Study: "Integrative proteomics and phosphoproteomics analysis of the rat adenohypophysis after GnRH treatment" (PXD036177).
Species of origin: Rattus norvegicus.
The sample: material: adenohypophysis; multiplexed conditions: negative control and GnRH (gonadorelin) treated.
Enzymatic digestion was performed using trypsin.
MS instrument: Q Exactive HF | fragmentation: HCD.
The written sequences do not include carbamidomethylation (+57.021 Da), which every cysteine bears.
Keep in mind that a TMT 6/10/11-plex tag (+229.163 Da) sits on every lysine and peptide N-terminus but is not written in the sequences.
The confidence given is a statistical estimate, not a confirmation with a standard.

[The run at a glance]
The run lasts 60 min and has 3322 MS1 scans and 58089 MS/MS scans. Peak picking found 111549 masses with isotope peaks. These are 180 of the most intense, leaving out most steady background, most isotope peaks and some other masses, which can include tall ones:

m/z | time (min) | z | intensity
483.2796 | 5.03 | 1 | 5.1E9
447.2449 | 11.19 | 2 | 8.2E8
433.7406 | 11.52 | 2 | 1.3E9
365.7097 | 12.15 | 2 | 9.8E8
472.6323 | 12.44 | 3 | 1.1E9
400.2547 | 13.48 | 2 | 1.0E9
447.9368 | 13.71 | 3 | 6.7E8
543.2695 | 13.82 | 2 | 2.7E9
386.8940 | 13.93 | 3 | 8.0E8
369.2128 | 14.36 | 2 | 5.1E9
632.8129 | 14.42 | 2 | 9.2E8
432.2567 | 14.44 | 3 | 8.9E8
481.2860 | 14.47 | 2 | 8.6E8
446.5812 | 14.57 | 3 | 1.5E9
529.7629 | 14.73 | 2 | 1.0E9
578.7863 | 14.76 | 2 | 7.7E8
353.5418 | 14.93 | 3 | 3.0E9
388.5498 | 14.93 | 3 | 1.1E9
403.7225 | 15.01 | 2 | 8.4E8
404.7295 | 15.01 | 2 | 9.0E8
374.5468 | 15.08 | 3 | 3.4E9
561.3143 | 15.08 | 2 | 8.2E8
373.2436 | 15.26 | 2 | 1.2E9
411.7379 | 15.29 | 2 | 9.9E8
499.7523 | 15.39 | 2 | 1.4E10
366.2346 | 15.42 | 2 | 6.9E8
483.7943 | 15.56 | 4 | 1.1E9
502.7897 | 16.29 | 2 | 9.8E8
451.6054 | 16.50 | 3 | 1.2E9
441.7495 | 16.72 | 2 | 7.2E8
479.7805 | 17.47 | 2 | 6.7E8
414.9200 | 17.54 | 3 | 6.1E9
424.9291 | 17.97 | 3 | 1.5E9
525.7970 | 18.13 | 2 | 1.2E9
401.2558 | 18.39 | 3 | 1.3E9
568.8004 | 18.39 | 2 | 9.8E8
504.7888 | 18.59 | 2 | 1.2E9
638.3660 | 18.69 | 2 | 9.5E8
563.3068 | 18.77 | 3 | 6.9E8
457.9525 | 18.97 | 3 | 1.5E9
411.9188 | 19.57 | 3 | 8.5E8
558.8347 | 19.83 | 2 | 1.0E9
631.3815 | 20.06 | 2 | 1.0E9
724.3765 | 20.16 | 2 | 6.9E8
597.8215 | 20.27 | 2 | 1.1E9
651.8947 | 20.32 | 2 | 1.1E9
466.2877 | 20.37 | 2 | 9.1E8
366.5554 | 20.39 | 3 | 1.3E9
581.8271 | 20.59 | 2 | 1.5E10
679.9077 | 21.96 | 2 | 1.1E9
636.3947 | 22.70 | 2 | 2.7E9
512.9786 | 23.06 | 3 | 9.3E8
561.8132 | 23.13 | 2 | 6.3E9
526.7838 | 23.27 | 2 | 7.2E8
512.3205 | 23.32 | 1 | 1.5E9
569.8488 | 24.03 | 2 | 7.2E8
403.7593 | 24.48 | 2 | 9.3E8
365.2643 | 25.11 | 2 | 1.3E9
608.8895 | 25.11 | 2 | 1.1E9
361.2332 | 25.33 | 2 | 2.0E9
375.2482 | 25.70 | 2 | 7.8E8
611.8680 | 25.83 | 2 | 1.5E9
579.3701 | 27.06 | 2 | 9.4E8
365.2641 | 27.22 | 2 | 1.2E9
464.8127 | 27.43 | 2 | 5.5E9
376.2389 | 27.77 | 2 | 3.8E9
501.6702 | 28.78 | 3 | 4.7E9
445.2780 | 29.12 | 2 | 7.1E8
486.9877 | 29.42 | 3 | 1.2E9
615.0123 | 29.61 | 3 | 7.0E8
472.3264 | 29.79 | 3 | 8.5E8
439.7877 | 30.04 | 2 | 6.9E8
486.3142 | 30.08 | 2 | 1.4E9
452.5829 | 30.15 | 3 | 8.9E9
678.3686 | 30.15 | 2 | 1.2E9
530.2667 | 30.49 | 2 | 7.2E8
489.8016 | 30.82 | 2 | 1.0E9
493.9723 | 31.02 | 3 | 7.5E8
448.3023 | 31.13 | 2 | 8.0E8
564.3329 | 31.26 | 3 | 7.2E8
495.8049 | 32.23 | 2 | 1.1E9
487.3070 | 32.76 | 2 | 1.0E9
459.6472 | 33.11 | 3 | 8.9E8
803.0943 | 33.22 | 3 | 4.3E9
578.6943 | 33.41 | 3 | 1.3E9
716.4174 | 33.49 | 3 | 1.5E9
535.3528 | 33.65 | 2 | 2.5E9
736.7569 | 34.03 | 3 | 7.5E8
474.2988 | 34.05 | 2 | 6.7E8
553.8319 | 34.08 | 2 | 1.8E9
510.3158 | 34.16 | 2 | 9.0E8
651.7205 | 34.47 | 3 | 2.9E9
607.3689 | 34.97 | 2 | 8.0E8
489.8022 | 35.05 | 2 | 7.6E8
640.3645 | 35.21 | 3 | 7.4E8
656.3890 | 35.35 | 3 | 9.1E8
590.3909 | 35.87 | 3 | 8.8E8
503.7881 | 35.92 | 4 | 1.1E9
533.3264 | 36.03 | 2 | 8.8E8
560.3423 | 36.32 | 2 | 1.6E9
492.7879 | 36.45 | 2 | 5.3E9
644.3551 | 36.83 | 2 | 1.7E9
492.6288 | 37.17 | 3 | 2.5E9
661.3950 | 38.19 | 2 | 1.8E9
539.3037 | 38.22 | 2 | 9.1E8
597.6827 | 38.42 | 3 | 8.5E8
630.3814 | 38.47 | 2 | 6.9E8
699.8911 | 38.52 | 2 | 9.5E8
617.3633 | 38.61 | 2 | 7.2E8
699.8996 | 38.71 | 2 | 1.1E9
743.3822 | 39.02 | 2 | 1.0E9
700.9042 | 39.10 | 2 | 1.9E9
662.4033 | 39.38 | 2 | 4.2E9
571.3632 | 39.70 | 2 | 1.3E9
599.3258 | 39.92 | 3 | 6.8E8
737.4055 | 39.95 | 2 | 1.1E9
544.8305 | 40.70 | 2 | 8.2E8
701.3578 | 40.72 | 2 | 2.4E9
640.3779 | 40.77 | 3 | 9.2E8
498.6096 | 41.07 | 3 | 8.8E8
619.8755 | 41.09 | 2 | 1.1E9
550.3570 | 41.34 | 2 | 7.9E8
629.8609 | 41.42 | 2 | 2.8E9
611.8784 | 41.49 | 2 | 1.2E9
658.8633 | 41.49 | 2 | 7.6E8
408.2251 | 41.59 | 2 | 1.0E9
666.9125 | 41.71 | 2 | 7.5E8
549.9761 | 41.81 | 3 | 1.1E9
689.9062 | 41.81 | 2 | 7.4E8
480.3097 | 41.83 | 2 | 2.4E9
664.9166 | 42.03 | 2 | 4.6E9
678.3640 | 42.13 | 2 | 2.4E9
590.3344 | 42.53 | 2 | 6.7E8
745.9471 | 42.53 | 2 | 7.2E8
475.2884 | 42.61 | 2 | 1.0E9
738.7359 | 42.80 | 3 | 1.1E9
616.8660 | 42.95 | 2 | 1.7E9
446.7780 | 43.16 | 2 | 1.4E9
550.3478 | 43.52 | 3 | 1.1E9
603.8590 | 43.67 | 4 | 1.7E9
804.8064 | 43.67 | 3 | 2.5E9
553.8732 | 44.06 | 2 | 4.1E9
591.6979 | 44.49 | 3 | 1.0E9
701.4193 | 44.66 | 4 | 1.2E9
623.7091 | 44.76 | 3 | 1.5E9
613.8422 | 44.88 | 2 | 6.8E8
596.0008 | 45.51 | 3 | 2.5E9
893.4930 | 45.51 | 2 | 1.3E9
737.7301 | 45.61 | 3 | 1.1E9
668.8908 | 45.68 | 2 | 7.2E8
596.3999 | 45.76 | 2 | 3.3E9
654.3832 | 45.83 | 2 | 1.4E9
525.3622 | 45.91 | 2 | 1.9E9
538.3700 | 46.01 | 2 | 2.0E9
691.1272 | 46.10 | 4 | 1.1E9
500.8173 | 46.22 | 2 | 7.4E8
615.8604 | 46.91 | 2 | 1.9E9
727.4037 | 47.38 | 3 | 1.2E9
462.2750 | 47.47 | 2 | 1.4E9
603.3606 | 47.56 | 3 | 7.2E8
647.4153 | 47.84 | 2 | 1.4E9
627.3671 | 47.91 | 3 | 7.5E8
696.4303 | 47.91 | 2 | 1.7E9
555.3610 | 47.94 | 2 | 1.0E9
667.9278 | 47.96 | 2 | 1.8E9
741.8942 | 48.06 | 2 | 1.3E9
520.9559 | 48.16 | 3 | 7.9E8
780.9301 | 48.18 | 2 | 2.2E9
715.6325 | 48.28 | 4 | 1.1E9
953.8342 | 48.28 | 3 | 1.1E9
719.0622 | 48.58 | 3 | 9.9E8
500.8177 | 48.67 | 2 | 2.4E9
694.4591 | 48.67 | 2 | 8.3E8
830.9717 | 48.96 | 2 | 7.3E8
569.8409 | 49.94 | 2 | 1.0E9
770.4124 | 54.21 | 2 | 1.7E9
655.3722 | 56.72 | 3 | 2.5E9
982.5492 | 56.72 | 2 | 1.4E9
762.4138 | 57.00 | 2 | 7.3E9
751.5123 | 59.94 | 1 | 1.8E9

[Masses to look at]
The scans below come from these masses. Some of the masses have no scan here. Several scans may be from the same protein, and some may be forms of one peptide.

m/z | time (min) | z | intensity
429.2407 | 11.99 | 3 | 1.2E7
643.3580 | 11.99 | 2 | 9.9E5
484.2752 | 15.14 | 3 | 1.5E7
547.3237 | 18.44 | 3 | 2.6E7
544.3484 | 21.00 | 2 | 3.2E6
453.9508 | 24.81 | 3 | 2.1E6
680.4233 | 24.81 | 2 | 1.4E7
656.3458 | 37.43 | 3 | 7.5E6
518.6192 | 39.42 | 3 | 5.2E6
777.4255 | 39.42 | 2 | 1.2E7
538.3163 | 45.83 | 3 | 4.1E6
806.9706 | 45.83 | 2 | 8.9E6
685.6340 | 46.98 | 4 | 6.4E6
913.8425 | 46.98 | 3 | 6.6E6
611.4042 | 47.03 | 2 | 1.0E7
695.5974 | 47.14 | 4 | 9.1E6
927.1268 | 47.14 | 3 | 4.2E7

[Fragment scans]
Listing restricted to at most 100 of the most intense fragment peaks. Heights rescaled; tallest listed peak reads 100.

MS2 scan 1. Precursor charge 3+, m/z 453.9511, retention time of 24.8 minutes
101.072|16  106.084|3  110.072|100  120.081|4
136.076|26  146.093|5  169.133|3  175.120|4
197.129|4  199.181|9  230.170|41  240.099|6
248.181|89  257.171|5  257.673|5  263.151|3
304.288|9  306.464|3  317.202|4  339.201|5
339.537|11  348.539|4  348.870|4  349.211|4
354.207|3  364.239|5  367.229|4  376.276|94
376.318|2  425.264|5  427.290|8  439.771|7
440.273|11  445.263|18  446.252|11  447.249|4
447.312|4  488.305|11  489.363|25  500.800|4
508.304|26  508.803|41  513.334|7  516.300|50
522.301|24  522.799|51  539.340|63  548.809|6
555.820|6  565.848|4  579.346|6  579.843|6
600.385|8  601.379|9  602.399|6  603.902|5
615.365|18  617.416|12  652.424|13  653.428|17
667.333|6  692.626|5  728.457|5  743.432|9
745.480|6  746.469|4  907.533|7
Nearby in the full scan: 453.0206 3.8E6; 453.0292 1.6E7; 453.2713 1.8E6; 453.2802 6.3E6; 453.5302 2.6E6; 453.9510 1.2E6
Leading candidate: SQAVQQLK
Confidence: 99%
Source protein: Lysine--tRNA ligase (Kars1, Q5XIM7)
Assignments: Imm-Q 101.072, cleaved tag 230.170, b1 317.202, y1 376.276, b2 445.263, a3 488.305, y2 489.363, b3 516.300, y3-NH3 600.385, b4 615.365, y3 617.416, y4-NH3 728.457, b5 743.432, y4 745.480

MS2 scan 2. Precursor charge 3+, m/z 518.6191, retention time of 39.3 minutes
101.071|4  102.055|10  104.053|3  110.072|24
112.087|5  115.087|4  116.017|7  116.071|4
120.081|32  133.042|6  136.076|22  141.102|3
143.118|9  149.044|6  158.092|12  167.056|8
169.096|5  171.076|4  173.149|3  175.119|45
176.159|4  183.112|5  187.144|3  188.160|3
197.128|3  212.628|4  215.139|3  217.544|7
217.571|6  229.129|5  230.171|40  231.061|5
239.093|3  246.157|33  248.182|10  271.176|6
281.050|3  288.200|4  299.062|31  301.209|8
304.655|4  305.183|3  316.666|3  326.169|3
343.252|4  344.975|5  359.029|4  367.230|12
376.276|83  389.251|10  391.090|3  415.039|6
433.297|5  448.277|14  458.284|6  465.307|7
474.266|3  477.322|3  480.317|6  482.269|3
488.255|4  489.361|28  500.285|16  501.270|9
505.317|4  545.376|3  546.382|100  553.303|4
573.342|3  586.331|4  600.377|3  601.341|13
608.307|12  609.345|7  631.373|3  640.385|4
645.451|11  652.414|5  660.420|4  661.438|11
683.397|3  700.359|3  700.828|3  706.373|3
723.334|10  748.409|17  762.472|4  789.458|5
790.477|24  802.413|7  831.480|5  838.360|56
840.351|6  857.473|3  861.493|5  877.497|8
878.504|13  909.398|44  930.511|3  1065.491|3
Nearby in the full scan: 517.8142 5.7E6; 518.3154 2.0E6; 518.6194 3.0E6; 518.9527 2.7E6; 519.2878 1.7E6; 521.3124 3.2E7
Leading candidate: AFCDDAVGLK
Confidence: 99%
Source protein: RAP1 GTPase activating protein 2 (Rap1gap2, A0A8I6AMZ1)
Assignments: Imm-F 120.081, Imm-C(cam) 133.042, cleaved tag 230.171, b1 301.209, y1 376.276, CDD internal 391.090, b2 448.277, y2 489.361, y3 546.382, b3 608.307, y4 645.451, b4 723.334, b5 838.360, b6 909.398, b8 1065.491

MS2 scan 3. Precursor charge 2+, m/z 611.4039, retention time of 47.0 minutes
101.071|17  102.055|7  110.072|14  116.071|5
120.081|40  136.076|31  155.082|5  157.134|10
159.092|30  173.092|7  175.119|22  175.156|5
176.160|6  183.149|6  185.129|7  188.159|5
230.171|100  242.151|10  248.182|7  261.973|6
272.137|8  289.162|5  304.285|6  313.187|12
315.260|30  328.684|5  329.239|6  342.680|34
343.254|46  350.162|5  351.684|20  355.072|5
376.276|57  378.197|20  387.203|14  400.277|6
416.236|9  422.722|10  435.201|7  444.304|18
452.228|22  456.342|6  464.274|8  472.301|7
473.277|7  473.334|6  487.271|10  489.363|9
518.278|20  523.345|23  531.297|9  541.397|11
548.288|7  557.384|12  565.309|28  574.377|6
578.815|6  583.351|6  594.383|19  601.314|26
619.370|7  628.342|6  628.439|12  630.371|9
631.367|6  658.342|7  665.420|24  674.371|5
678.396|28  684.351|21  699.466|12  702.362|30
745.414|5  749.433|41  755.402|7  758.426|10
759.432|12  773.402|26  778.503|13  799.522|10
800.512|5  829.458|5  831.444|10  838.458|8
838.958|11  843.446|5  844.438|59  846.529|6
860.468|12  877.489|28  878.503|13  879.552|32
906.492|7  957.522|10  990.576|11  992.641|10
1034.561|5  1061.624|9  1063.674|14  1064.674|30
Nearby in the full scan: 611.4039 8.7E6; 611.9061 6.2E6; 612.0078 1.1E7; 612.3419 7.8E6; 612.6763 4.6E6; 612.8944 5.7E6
Leading candidate: ITLAAFK
Confidence: 99%
Source protein: Ubiquitin carboxyl-terminal hydrolase 47 (Usp47, A0A8I6A571)
Assignments: Imm-F 120.081, cleaved tag 230.171, a1 315.260, b1 343.254, y1 376.276, b2 444.304, y2 523.345, b3 557.384, y3 594.383, y4 665.420, b5 699.466, y5 778.503, b6 846.529, y6 879.552

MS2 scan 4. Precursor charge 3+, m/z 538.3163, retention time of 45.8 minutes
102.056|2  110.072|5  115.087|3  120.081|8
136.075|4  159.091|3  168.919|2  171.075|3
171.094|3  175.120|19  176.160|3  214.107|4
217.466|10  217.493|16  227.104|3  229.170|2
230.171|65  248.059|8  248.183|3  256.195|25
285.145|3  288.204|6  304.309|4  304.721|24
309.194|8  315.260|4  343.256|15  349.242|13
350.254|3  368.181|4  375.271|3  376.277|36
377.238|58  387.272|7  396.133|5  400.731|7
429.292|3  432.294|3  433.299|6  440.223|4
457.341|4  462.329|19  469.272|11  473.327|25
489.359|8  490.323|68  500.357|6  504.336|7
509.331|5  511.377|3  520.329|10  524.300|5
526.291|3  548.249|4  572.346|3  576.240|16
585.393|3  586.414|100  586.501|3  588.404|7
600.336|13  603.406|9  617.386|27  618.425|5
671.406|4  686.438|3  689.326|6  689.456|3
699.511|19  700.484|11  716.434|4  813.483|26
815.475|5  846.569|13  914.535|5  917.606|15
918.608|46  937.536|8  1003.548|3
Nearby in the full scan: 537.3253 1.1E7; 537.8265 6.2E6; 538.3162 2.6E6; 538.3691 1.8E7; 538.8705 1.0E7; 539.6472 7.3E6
Leading candidate: IPCVTPETVVIR
Confidence: 90%
Source protein: Ankyrin 1 (Ank1, A0A8I5ZJ94)
Assignments: Imm-E 102.056, y1 175.120, cleaved tag 230.171, y2 288.204, a1 315.260, b1 343.256, y3 387.272, a3 572.346, b3 600.336, y6 716.434, y7 813.483, y8 914.535

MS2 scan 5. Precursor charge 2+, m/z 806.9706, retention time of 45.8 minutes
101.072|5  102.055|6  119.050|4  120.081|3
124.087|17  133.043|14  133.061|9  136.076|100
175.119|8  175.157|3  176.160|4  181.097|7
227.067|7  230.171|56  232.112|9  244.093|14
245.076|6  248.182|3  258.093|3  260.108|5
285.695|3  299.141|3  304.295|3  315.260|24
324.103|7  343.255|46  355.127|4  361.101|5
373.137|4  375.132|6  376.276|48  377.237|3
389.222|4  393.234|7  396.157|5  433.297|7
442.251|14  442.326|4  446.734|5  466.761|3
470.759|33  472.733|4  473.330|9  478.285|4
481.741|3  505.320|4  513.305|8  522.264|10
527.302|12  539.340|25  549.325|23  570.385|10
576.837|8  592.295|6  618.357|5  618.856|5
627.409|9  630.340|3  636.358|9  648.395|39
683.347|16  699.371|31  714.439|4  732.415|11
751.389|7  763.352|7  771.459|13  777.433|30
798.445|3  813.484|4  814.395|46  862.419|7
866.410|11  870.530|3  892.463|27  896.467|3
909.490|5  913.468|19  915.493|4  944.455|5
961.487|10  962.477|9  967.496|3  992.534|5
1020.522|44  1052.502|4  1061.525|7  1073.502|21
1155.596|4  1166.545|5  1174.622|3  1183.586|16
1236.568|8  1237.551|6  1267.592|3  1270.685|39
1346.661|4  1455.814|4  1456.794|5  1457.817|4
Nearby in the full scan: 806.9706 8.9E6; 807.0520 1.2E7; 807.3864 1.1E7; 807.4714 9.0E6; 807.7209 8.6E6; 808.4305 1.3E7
Same neutral mass as scan 4, in a different charge state and at about the same time. The peaks in common include that scan's b1, y1 and y7.
Leading candidate: IPCVTPETVVIR
Confidence: 85%
Other contenders: something else (15%)
Source protein: Ankyrin 1 (Ank1, A0A8I5ZJ94)
Assignments: Imm-E 102.055, Imm-C(cam) 133.043, y1 175.119, cleaved tag 230.171, a1 315.260, b1 343.255, parent-NH3^2 798.445, y7 813.484, y11 1270.685
Looks chimeric with: FTAVEDQYYCVDCYK, 3+, precursor 807.05. Ions: y1 376.276, b2 478.285, y2 539.340, b3 549.325, b4 648.395, y3 699.371, b5 777.433, y4 814.395, b6 892.463, y5 913.468, b7 1020.522, y6 1073.502, b8 1183.586

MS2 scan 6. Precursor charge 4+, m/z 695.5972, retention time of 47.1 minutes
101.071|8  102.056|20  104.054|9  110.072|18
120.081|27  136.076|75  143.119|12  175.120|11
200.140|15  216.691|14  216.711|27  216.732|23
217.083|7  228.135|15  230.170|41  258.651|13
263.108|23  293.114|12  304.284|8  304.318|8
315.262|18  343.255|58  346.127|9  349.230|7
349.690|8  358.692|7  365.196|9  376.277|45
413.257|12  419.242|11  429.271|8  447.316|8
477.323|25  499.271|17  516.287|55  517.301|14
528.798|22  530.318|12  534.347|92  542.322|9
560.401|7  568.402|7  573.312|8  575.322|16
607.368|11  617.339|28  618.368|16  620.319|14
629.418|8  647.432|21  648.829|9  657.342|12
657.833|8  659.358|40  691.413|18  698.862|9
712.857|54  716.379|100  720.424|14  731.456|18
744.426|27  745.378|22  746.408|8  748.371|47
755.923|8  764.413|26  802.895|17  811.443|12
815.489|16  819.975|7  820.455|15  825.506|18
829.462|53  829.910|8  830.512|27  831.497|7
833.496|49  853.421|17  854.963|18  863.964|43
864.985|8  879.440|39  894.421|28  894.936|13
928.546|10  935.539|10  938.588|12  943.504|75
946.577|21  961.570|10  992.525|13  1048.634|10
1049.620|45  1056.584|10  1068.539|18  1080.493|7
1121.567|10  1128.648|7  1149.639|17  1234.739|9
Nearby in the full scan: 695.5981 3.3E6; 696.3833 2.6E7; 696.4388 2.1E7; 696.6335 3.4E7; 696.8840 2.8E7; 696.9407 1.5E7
Leading candidate: ITYHPDGPEGQAYEIDFTPPFR
Confidence: 99%
Source protein: Lysine--tRNA ligase (Kars1, Q5XIM7)
Assignments: Imm-Q 101.071, Imm-E 102.056, Imm-H 110.072, Imm-F 120.081, Imm-Y 136.076, y1 175.120, cleaved tag 230.170, y4^2 258.651, a1 315.262, b1 343.255, y3 419.242, y4-NH3 499.271, b3 607.368, y5 617.339, b9^2 620.319, b10^2 648.829, b11^2 712.857, b4 744.426, y6-H2O 746.408, b12^2 748.371, y6 764.413, b13^2 829.910, y7 879.440, b14^2 894.421, y8 992.525, y9 1121.567
Looks chimeric with: AQTEGINISEEALNHLGEIGTK, 4+, precursor 696.38. Ions: y1 376.277, b2 429.271, y2 477.323, b3 530.318, y3 534.347, y4 647.432, b4 659.358, b5 716.379, b6 829.462, y6 833.496, b7 943.504, y7 946.577

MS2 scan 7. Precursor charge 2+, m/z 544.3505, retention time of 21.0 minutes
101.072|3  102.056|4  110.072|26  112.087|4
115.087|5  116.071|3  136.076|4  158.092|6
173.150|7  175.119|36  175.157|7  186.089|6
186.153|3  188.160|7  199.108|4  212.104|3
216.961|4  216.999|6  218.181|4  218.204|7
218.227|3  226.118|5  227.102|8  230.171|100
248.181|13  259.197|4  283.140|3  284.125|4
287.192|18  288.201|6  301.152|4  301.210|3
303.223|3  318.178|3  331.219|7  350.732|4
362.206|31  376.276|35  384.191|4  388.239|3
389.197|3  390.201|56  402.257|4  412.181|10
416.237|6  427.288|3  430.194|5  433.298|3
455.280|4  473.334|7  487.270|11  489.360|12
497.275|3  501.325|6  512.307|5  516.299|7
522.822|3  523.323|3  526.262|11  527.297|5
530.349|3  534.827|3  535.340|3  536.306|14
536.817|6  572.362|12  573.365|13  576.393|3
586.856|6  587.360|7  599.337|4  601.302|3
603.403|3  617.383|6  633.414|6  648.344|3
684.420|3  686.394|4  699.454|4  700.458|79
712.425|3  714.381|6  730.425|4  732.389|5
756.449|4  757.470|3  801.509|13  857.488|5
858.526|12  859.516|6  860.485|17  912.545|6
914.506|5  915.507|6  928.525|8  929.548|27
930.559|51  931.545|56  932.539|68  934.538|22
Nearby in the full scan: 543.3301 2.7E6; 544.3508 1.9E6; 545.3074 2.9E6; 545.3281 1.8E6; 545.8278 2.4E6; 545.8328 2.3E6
Leading candidate: GPAGSLK
Confidence: 90%
Source protein: Ubiquitin carboxyl-terminal hydrolase 47 (Usp47, A0A8I6A571)
Assignments: cleaved tag 230.171, a1 259.197, b1 287.192, y1 376.276, a3 427.288, b3 455.280, y2 489.360, b4 512.307, parent-H2O^2 535.340, y3 576.393, b5 599.337, y4 633.414, b6 712.425, y6 801.509

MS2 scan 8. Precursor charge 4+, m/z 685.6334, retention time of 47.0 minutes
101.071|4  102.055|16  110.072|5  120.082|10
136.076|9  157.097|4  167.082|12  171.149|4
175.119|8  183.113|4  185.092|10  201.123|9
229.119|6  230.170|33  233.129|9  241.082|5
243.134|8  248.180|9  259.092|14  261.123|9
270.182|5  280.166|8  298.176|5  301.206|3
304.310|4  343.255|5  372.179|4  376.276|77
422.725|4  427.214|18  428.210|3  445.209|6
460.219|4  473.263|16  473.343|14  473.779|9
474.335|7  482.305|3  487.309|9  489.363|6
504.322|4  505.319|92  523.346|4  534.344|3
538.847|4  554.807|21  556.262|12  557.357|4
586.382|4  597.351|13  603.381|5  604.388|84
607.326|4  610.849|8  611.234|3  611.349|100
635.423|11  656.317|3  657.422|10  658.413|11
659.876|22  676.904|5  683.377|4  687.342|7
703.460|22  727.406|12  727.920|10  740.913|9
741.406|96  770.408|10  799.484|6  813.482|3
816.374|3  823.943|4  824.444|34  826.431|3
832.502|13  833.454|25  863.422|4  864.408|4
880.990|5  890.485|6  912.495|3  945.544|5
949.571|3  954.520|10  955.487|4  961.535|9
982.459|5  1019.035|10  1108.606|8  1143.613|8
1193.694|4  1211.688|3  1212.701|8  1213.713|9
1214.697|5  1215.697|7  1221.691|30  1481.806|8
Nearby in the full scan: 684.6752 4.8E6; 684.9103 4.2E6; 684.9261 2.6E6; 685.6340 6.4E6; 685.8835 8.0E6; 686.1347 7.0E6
Leading candidate: NKEDYIPYPSIEEVVEK
Confidence: 99%
Source protein: RAP1 GTPase activating protein 2 (Rap1gap2, A0A8I6AMZ1)
Assignments: Imm-E 102.055, Imm-Y 136.076, PS-CO internal 157.097, PS-H2O internal 167.082, SI-H2O internal 183.113, PS internal 185.092, SI internal 201.123, EV internal 229.119, cleaved tag 230.170, PY-CO internal 233.129, EE-H2O internal 241.082, IE internal 243.134, EE internal 259.092, PY internal 261.123, PSI-H2O internal 280.166, PSI internal 298.176, IEE internal 372.179, y1 376.276, PYPS internal 445.209, y2-H2O 487.309, y2 505.319, b5^2 554.807, PSIEE internal 556.262, y3-H2O 586.382, y3 604.388, b6^2 611.349, b7^2 659.876, y4 703.460, b8^2 741.406, b3-NH3 813.482, b10-H2O^2 824.444, y5 832.502, b10^2 833.454, b11-H2O^2 880.990, b4 945.544, b12^2 954.520, y6 961.535, b13^2 1019.035, b5 1108.606, a6 1193.694, b6 1221.691, b8 1481.806

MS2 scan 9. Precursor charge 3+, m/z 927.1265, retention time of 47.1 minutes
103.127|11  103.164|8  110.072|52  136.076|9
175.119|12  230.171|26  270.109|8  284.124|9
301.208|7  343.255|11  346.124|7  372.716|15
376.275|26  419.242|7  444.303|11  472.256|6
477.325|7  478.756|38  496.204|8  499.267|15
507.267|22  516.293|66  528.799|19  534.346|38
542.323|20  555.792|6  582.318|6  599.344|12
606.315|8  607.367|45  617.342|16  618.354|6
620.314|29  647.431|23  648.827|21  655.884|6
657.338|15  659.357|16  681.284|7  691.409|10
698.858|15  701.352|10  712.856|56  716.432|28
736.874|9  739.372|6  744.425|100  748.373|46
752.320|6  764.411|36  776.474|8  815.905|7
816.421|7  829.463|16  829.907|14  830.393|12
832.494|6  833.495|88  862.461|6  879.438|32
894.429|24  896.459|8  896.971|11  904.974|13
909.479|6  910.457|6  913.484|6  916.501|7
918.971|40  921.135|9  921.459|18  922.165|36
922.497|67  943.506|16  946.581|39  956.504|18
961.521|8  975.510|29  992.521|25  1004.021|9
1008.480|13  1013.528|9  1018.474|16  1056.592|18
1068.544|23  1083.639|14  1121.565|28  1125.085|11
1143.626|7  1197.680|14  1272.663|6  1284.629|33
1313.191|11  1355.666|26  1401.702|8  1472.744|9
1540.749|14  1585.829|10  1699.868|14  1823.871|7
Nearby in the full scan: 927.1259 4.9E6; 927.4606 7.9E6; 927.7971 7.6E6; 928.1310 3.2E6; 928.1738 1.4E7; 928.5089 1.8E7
Same neutral mass as scan 6, at another charge and at about the same time. The peaks in common include that scan's b14^2, y1, y3, y5, y6, y7, y8 and y9.
Leading candidate: ITYHPDGPEGQAYEIDFTPPFR
Confidence: 99%
Source protein: Lysine--tRNA ligase (Kars1, Q5XIM7)
Assignments: Imm-H 110.072, Imm-Y 136.076, y1 175.119, cleaved tag 230.171, PDG internal 270.109, GPE internal 284.124, b1 343.255, b4^2 372.716, y3 419.242, b2 444.303, b6^2 478.756, PDGPE internal 496.204, y4-NH3 499.267, b7^2 507.267, y4 516.293, b8^2 555.792, b3 607.367, y5 617.342, b9^2 620.314, b10^2 648.827, b11^2 712.856, a4 716.432, b12-H2O^2 739.372, b4 744.425, b12^2 748.373, y6 764.411, b13^2 829.907, y7 879.438, b14^2 894.429, b6 956.504, y8 992.521, b16^2 1008.480, b7 1013.528, y18^2 1018.474, y9 1121.565, y10 1284.629, y11 1355.666, y13 1540.749, y16 1823.871

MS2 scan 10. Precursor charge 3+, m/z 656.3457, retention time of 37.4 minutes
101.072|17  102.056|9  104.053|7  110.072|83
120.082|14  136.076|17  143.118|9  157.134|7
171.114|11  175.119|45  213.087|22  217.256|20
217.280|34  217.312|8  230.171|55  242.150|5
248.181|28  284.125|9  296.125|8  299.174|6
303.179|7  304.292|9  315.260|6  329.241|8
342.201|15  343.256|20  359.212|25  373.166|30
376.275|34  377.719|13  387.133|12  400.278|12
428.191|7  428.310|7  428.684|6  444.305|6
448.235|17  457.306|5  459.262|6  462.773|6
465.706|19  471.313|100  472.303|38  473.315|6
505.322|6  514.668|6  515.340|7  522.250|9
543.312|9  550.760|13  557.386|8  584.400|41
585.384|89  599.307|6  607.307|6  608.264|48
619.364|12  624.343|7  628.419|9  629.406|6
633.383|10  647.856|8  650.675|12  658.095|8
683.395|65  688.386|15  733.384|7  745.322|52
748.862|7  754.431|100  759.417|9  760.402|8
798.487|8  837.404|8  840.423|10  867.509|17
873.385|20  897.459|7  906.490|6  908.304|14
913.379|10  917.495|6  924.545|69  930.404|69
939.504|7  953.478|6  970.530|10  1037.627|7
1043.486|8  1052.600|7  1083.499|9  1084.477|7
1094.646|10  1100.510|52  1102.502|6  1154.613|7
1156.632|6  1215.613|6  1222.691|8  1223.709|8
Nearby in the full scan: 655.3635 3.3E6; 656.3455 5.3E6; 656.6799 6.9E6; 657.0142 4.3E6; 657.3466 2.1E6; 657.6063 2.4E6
Leading candidate: LQPDALGLGQHCCLR
Confidence: 99%
Source protein: Similar to 2310047B19Rik protein (Predicted), isoform CRA_a (RGD1308026_predicted, A6JNW4)
Assignments: Imm-Q 101.072, Imm-H 110.072, LG-CO internal 143.118, LG internal 171.114, y1 175.119, PD internal 213.087, cleaved tag 230.171, ALG internal 242.150, PDA internal 284.125, y4-NH3^2 296.125, LGQ internal 299.174, a1 315.260, b1 343.256, y5^2 373.166, y6-NH3^2 428.684, y3 448.235, y7^2 465.706, b2 471.313, y8^2 522.250, y9^2 550.760, y10^2 607.307, y4 608.264, parent-NH3^3 650.675, b4 683.395, y5 745.322, y13^2 748.862, b5 754.431, b12^2 760.402, b13^2 840.423, b6 867.509, y6 873.385, y7-NH3 913.379, b7 924.545, y7 930.404, b8 1037.627, y8 1043.486, y9-NH3 1083.499, b9 1094.646, y9 1100.510, b10 1222.691

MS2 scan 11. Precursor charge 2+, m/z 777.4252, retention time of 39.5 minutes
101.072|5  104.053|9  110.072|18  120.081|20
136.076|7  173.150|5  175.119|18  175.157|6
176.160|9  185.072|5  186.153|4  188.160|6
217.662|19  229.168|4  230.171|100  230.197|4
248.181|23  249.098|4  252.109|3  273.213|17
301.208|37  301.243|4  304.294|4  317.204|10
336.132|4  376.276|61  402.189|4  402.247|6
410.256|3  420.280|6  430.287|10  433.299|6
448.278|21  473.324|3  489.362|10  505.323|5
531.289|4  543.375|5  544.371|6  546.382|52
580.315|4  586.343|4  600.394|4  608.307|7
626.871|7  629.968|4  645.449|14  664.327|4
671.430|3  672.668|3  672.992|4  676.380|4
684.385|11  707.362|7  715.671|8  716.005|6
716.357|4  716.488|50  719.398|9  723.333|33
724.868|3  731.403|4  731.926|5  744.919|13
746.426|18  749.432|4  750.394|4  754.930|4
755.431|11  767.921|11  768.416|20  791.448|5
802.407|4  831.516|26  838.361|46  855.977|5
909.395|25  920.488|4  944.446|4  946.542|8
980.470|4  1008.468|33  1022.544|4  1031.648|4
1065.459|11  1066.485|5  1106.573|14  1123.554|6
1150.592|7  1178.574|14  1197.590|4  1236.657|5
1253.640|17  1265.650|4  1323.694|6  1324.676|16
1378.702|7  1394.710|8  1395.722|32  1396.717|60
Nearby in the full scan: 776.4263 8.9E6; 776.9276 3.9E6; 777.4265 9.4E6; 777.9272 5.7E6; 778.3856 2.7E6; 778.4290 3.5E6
The same neutral mass as scan 2, in a different charge state and at about the same time. Shared peaks include that scan's b3, b4, b5, b6, y1, y2, y3 and y4.
Leading candidate: AFCDDAVGLK
Confidence: 99%
Source protein: RAP1 GTPase activating protein 2 (Rap1gap2, A0A8I6AMZ1)
Assignments: Imm-F 120.081, cleaved tag 230.171, a1 273.213, b1 301.208, y1 376.276, a2 420.280, b2 448.278, y2 489.362, y3 546.382, a3 580.315, b3 608.307, y4 645.449, y5 716.488, b4 723.333, parent-H2O^2 768.416, y6 831.516, b5 838.361, b6 909.395, y7 946.542, a7 980.470, b7 1008.468, y8 1106.573, b9 1178.574, y9 1253.640

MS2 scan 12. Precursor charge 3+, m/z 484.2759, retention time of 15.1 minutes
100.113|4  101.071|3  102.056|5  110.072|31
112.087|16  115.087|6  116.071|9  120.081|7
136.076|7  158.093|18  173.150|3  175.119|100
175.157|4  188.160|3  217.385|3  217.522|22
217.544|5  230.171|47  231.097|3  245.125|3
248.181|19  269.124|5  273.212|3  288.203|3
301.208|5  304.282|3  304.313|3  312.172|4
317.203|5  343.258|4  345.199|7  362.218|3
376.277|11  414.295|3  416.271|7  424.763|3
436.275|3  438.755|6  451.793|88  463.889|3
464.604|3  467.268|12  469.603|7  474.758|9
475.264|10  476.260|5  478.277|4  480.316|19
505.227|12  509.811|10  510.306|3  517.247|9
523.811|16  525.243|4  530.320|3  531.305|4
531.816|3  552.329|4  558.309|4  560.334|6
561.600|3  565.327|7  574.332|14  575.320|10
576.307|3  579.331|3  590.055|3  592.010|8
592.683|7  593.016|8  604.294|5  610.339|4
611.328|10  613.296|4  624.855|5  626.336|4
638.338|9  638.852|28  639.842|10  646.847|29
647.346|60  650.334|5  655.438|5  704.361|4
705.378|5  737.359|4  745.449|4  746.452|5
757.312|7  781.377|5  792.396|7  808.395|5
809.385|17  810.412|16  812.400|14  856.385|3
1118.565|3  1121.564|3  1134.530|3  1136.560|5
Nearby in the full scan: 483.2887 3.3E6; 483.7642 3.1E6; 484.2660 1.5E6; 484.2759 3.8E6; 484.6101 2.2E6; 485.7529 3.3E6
Leading candidate: CKEGLTER
Confidence: 95%
Source protein: Lysine--tRNA ligase (Kars1, Q5XIM7)
Assignments: Imm-E 102.056, Imm-R-NH3 112.087, y1-NH3 158.093, y1 175.119, cleaved tag 230.171, b3^2 438.755, b4^2 467.268, parent-H2O^3 478.277, b5^2 523.811, y7^2 531.305, b6-H2O^2 565.327, b6^2 574.332, y5 575.320, b7^2 638.852, y6 704.361

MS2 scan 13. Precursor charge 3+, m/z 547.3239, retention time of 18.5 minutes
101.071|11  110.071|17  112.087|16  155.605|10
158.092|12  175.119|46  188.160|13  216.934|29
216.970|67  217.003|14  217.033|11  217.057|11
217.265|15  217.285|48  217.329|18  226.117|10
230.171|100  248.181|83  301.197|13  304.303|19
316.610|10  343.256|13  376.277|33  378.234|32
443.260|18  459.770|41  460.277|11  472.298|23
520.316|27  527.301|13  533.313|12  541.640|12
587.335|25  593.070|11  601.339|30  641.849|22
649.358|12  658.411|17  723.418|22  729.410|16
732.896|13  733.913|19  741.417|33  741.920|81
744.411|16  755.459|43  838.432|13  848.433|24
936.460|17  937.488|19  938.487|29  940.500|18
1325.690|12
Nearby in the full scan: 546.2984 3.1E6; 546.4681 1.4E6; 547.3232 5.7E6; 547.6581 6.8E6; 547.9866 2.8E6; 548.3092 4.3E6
Leading candidate: LEEQRPGPQK
Confidence: 99%
Source protein: RAP1 GTPase activating protein 2 (Rap1gap2, A0A8I6AMZ1)
Assignments: Imm-Q 101.071, Imm-R-NH3 112.087, cleaved tag 230.171, y3^2 301.197, b1 343.256, y1 376.277, y5^2 378.234, b5^2 443.260, b2 472.298, y7^2 520.316, parent-NH3^3 541.640, b3 601.339, y9^2 649.358, y4 658.411, b4 729.410, y5 755.459

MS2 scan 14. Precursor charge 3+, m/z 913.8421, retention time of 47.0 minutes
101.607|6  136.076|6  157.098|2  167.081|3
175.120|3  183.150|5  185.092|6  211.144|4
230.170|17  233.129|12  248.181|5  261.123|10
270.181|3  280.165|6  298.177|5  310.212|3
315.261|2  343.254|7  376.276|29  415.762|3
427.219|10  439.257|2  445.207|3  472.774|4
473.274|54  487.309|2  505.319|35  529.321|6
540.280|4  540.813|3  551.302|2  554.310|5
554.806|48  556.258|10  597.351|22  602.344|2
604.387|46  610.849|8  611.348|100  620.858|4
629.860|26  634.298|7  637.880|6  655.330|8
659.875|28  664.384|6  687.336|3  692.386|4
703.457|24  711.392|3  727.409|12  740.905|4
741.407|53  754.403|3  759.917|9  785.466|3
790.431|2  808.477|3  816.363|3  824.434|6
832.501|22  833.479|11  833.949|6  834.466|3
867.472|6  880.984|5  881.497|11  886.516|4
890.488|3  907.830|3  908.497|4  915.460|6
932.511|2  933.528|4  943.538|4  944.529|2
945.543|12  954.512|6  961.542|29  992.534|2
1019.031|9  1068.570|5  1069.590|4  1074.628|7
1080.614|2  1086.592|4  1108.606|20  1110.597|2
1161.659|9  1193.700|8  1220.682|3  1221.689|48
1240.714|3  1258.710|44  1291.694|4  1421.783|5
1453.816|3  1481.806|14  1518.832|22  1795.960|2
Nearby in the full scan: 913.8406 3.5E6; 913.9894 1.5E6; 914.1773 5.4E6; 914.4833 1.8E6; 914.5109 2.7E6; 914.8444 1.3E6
Same neutral mass as scan 8, at another charge and at about the same time. Shared peaks include that scan's b12^2, b13^2, y1, y2, y3, y4, y5 and y6.
Leading candidate: NKEDYIPYPSIEEVVEK
Confidence: 99%
Source protein: RAP1 GTPase activating protein 2 (Rap1gap2, A0A8I6AMZ1)
Assignments: Imm-Y 136.076, PS-CO internal 157.098, PS-H2O internal 167.081, IP-CO internal 183.150, PS internal 185.092, IP internal 211.144, cleaved tag 230.170, PY-CO internal 233.129, PY internal 261.123, PSI-H2O internal 280.165, PSI internal 298.177, y1 376.276, b3^2 415.762, PSIE internal 427.219, PYPS internal 445.207, b4^2 473.274, y2-H2O 487.309, y2 505.319, b5^2 554.806, PSIEE internal 556.258, b6-H2O^2 602.344, y3 604.387, b6^2 611.348, y9-H2O^2 620.858, y9^2 629.860, PSIEEV internal 655.330, b7^2 659.875, PYPSIE internal 687.336, y4 703.457, y10^2 711.392, b8^2 741.407, y11^2 759.917, y5 832.501, b11-H2O^2 880.984, parent-H2O^3 907.830, y6-H2O 943.538, b4 945.543, b12^2 954.512, y6 961.542, b13^2 1019.031, b14^2 1068.570, y7 1074.628, a5 1080.614, b5 1108.606, y8 1161.659, a6 1193.700, b6 1221.689, y9 1258.710, y10 1421.783, a8 1453.816, b8 1481.806, y11 1518.832

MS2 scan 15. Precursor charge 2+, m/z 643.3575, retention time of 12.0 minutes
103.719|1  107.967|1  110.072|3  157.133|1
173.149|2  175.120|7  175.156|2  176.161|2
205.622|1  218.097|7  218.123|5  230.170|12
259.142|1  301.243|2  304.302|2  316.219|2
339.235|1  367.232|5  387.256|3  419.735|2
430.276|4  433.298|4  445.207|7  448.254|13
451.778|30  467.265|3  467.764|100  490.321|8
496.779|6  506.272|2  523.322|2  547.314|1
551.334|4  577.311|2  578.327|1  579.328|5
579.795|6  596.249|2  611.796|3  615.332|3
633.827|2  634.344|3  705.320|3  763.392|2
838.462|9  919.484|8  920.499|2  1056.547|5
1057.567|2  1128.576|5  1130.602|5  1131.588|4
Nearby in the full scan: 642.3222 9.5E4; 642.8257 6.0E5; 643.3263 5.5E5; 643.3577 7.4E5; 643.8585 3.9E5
Leading candidate: HGVTVDATTR
Confidence: 90%
Source protein: Ankyrin 1 (Ank1, A0A8I5ZJ94)
Assignments: Imm-H 110.072, y1 175.120, cleaved tag 230.170, y2-NH3 259.142, a1 339.235, b1 367.232, b6^2 419.735, y4 448.254, b8-H2O^2 496.779, b3 523.322, parent-H2O^2 634.344, y7 763.392, b6 838.462, y9 919.484

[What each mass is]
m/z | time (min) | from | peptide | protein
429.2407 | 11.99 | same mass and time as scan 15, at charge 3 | HGVTVDATTR | Ank1
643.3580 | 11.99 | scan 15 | HGVTVDATTR | Ank1
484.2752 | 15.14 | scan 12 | CKEGLTER | Kars1
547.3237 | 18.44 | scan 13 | LEEQRPGPQK | Rap1gap2
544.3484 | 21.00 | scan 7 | GPAGSLK | Usp47
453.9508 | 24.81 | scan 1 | SQAVQQLK | Kars1
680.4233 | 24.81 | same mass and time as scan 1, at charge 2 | SQAVQQLK | Kars1
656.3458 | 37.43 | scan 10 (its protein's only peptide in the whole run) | LQPDALGLGQHCCLR | Similar to 2310047B19Rik protein (Predicted), isoform CRA_a (A6JNW4) (rests on one peptide)
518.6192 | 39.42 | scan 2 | AFCDDAVGLK | Rap1gap2
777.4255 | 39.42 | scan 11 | AFCDDAVGLK | Rap1gap2
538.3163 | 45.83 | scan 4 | IPCVTPETVVIR | Ank1
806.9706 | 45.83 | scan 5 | IPCVTPETVVIR | Ank1
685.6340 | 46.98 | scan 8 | NKEDYIPYPSIEEVVEK | Rap1gap2
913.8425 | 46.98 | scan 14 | NKEDYIPYPSIEEVVEK | Rap1gap2
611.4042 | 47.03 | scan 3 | ITLAAFK | Usp47
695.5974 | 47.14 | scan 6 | ITYHPDGPEGQAYEIDFTPPFR | Kars1
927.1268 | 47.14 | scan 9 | ITYHPDGPEGQAYEIDFTPPFR | Kars1

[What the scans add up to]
- Scans 1, 6, 9 and 12: 3 peptides of Lysine--tRNA ligase (Kars1, Q5XIM7). These scans cover residues 110-117, 400-421 and 507-514 of its 626 residues.
- Scans 2, 8, 11, 13 and 14: 3 peptides of RAP1 GTPase activating protein 2 (Rap1gap2, A0A8I6AMZ1). These scans cover residues 148-174 and 303-312 of its 808 residues.
- Scans 3 and 7: 2 peptides of Ubiquitin carboxyl-terminal hydrolase 47 (Usp47, A0A8I6A571). These scans cover residues 881-887 and 1080-1086 of its 1395 residues.
- Scans 4, 5 and 15: 2 peptides of Ankyrin 1 (Ank1, A0A8I5ZJ94). These scans cover residues 723-732 and 903-914 of its 1908 residues.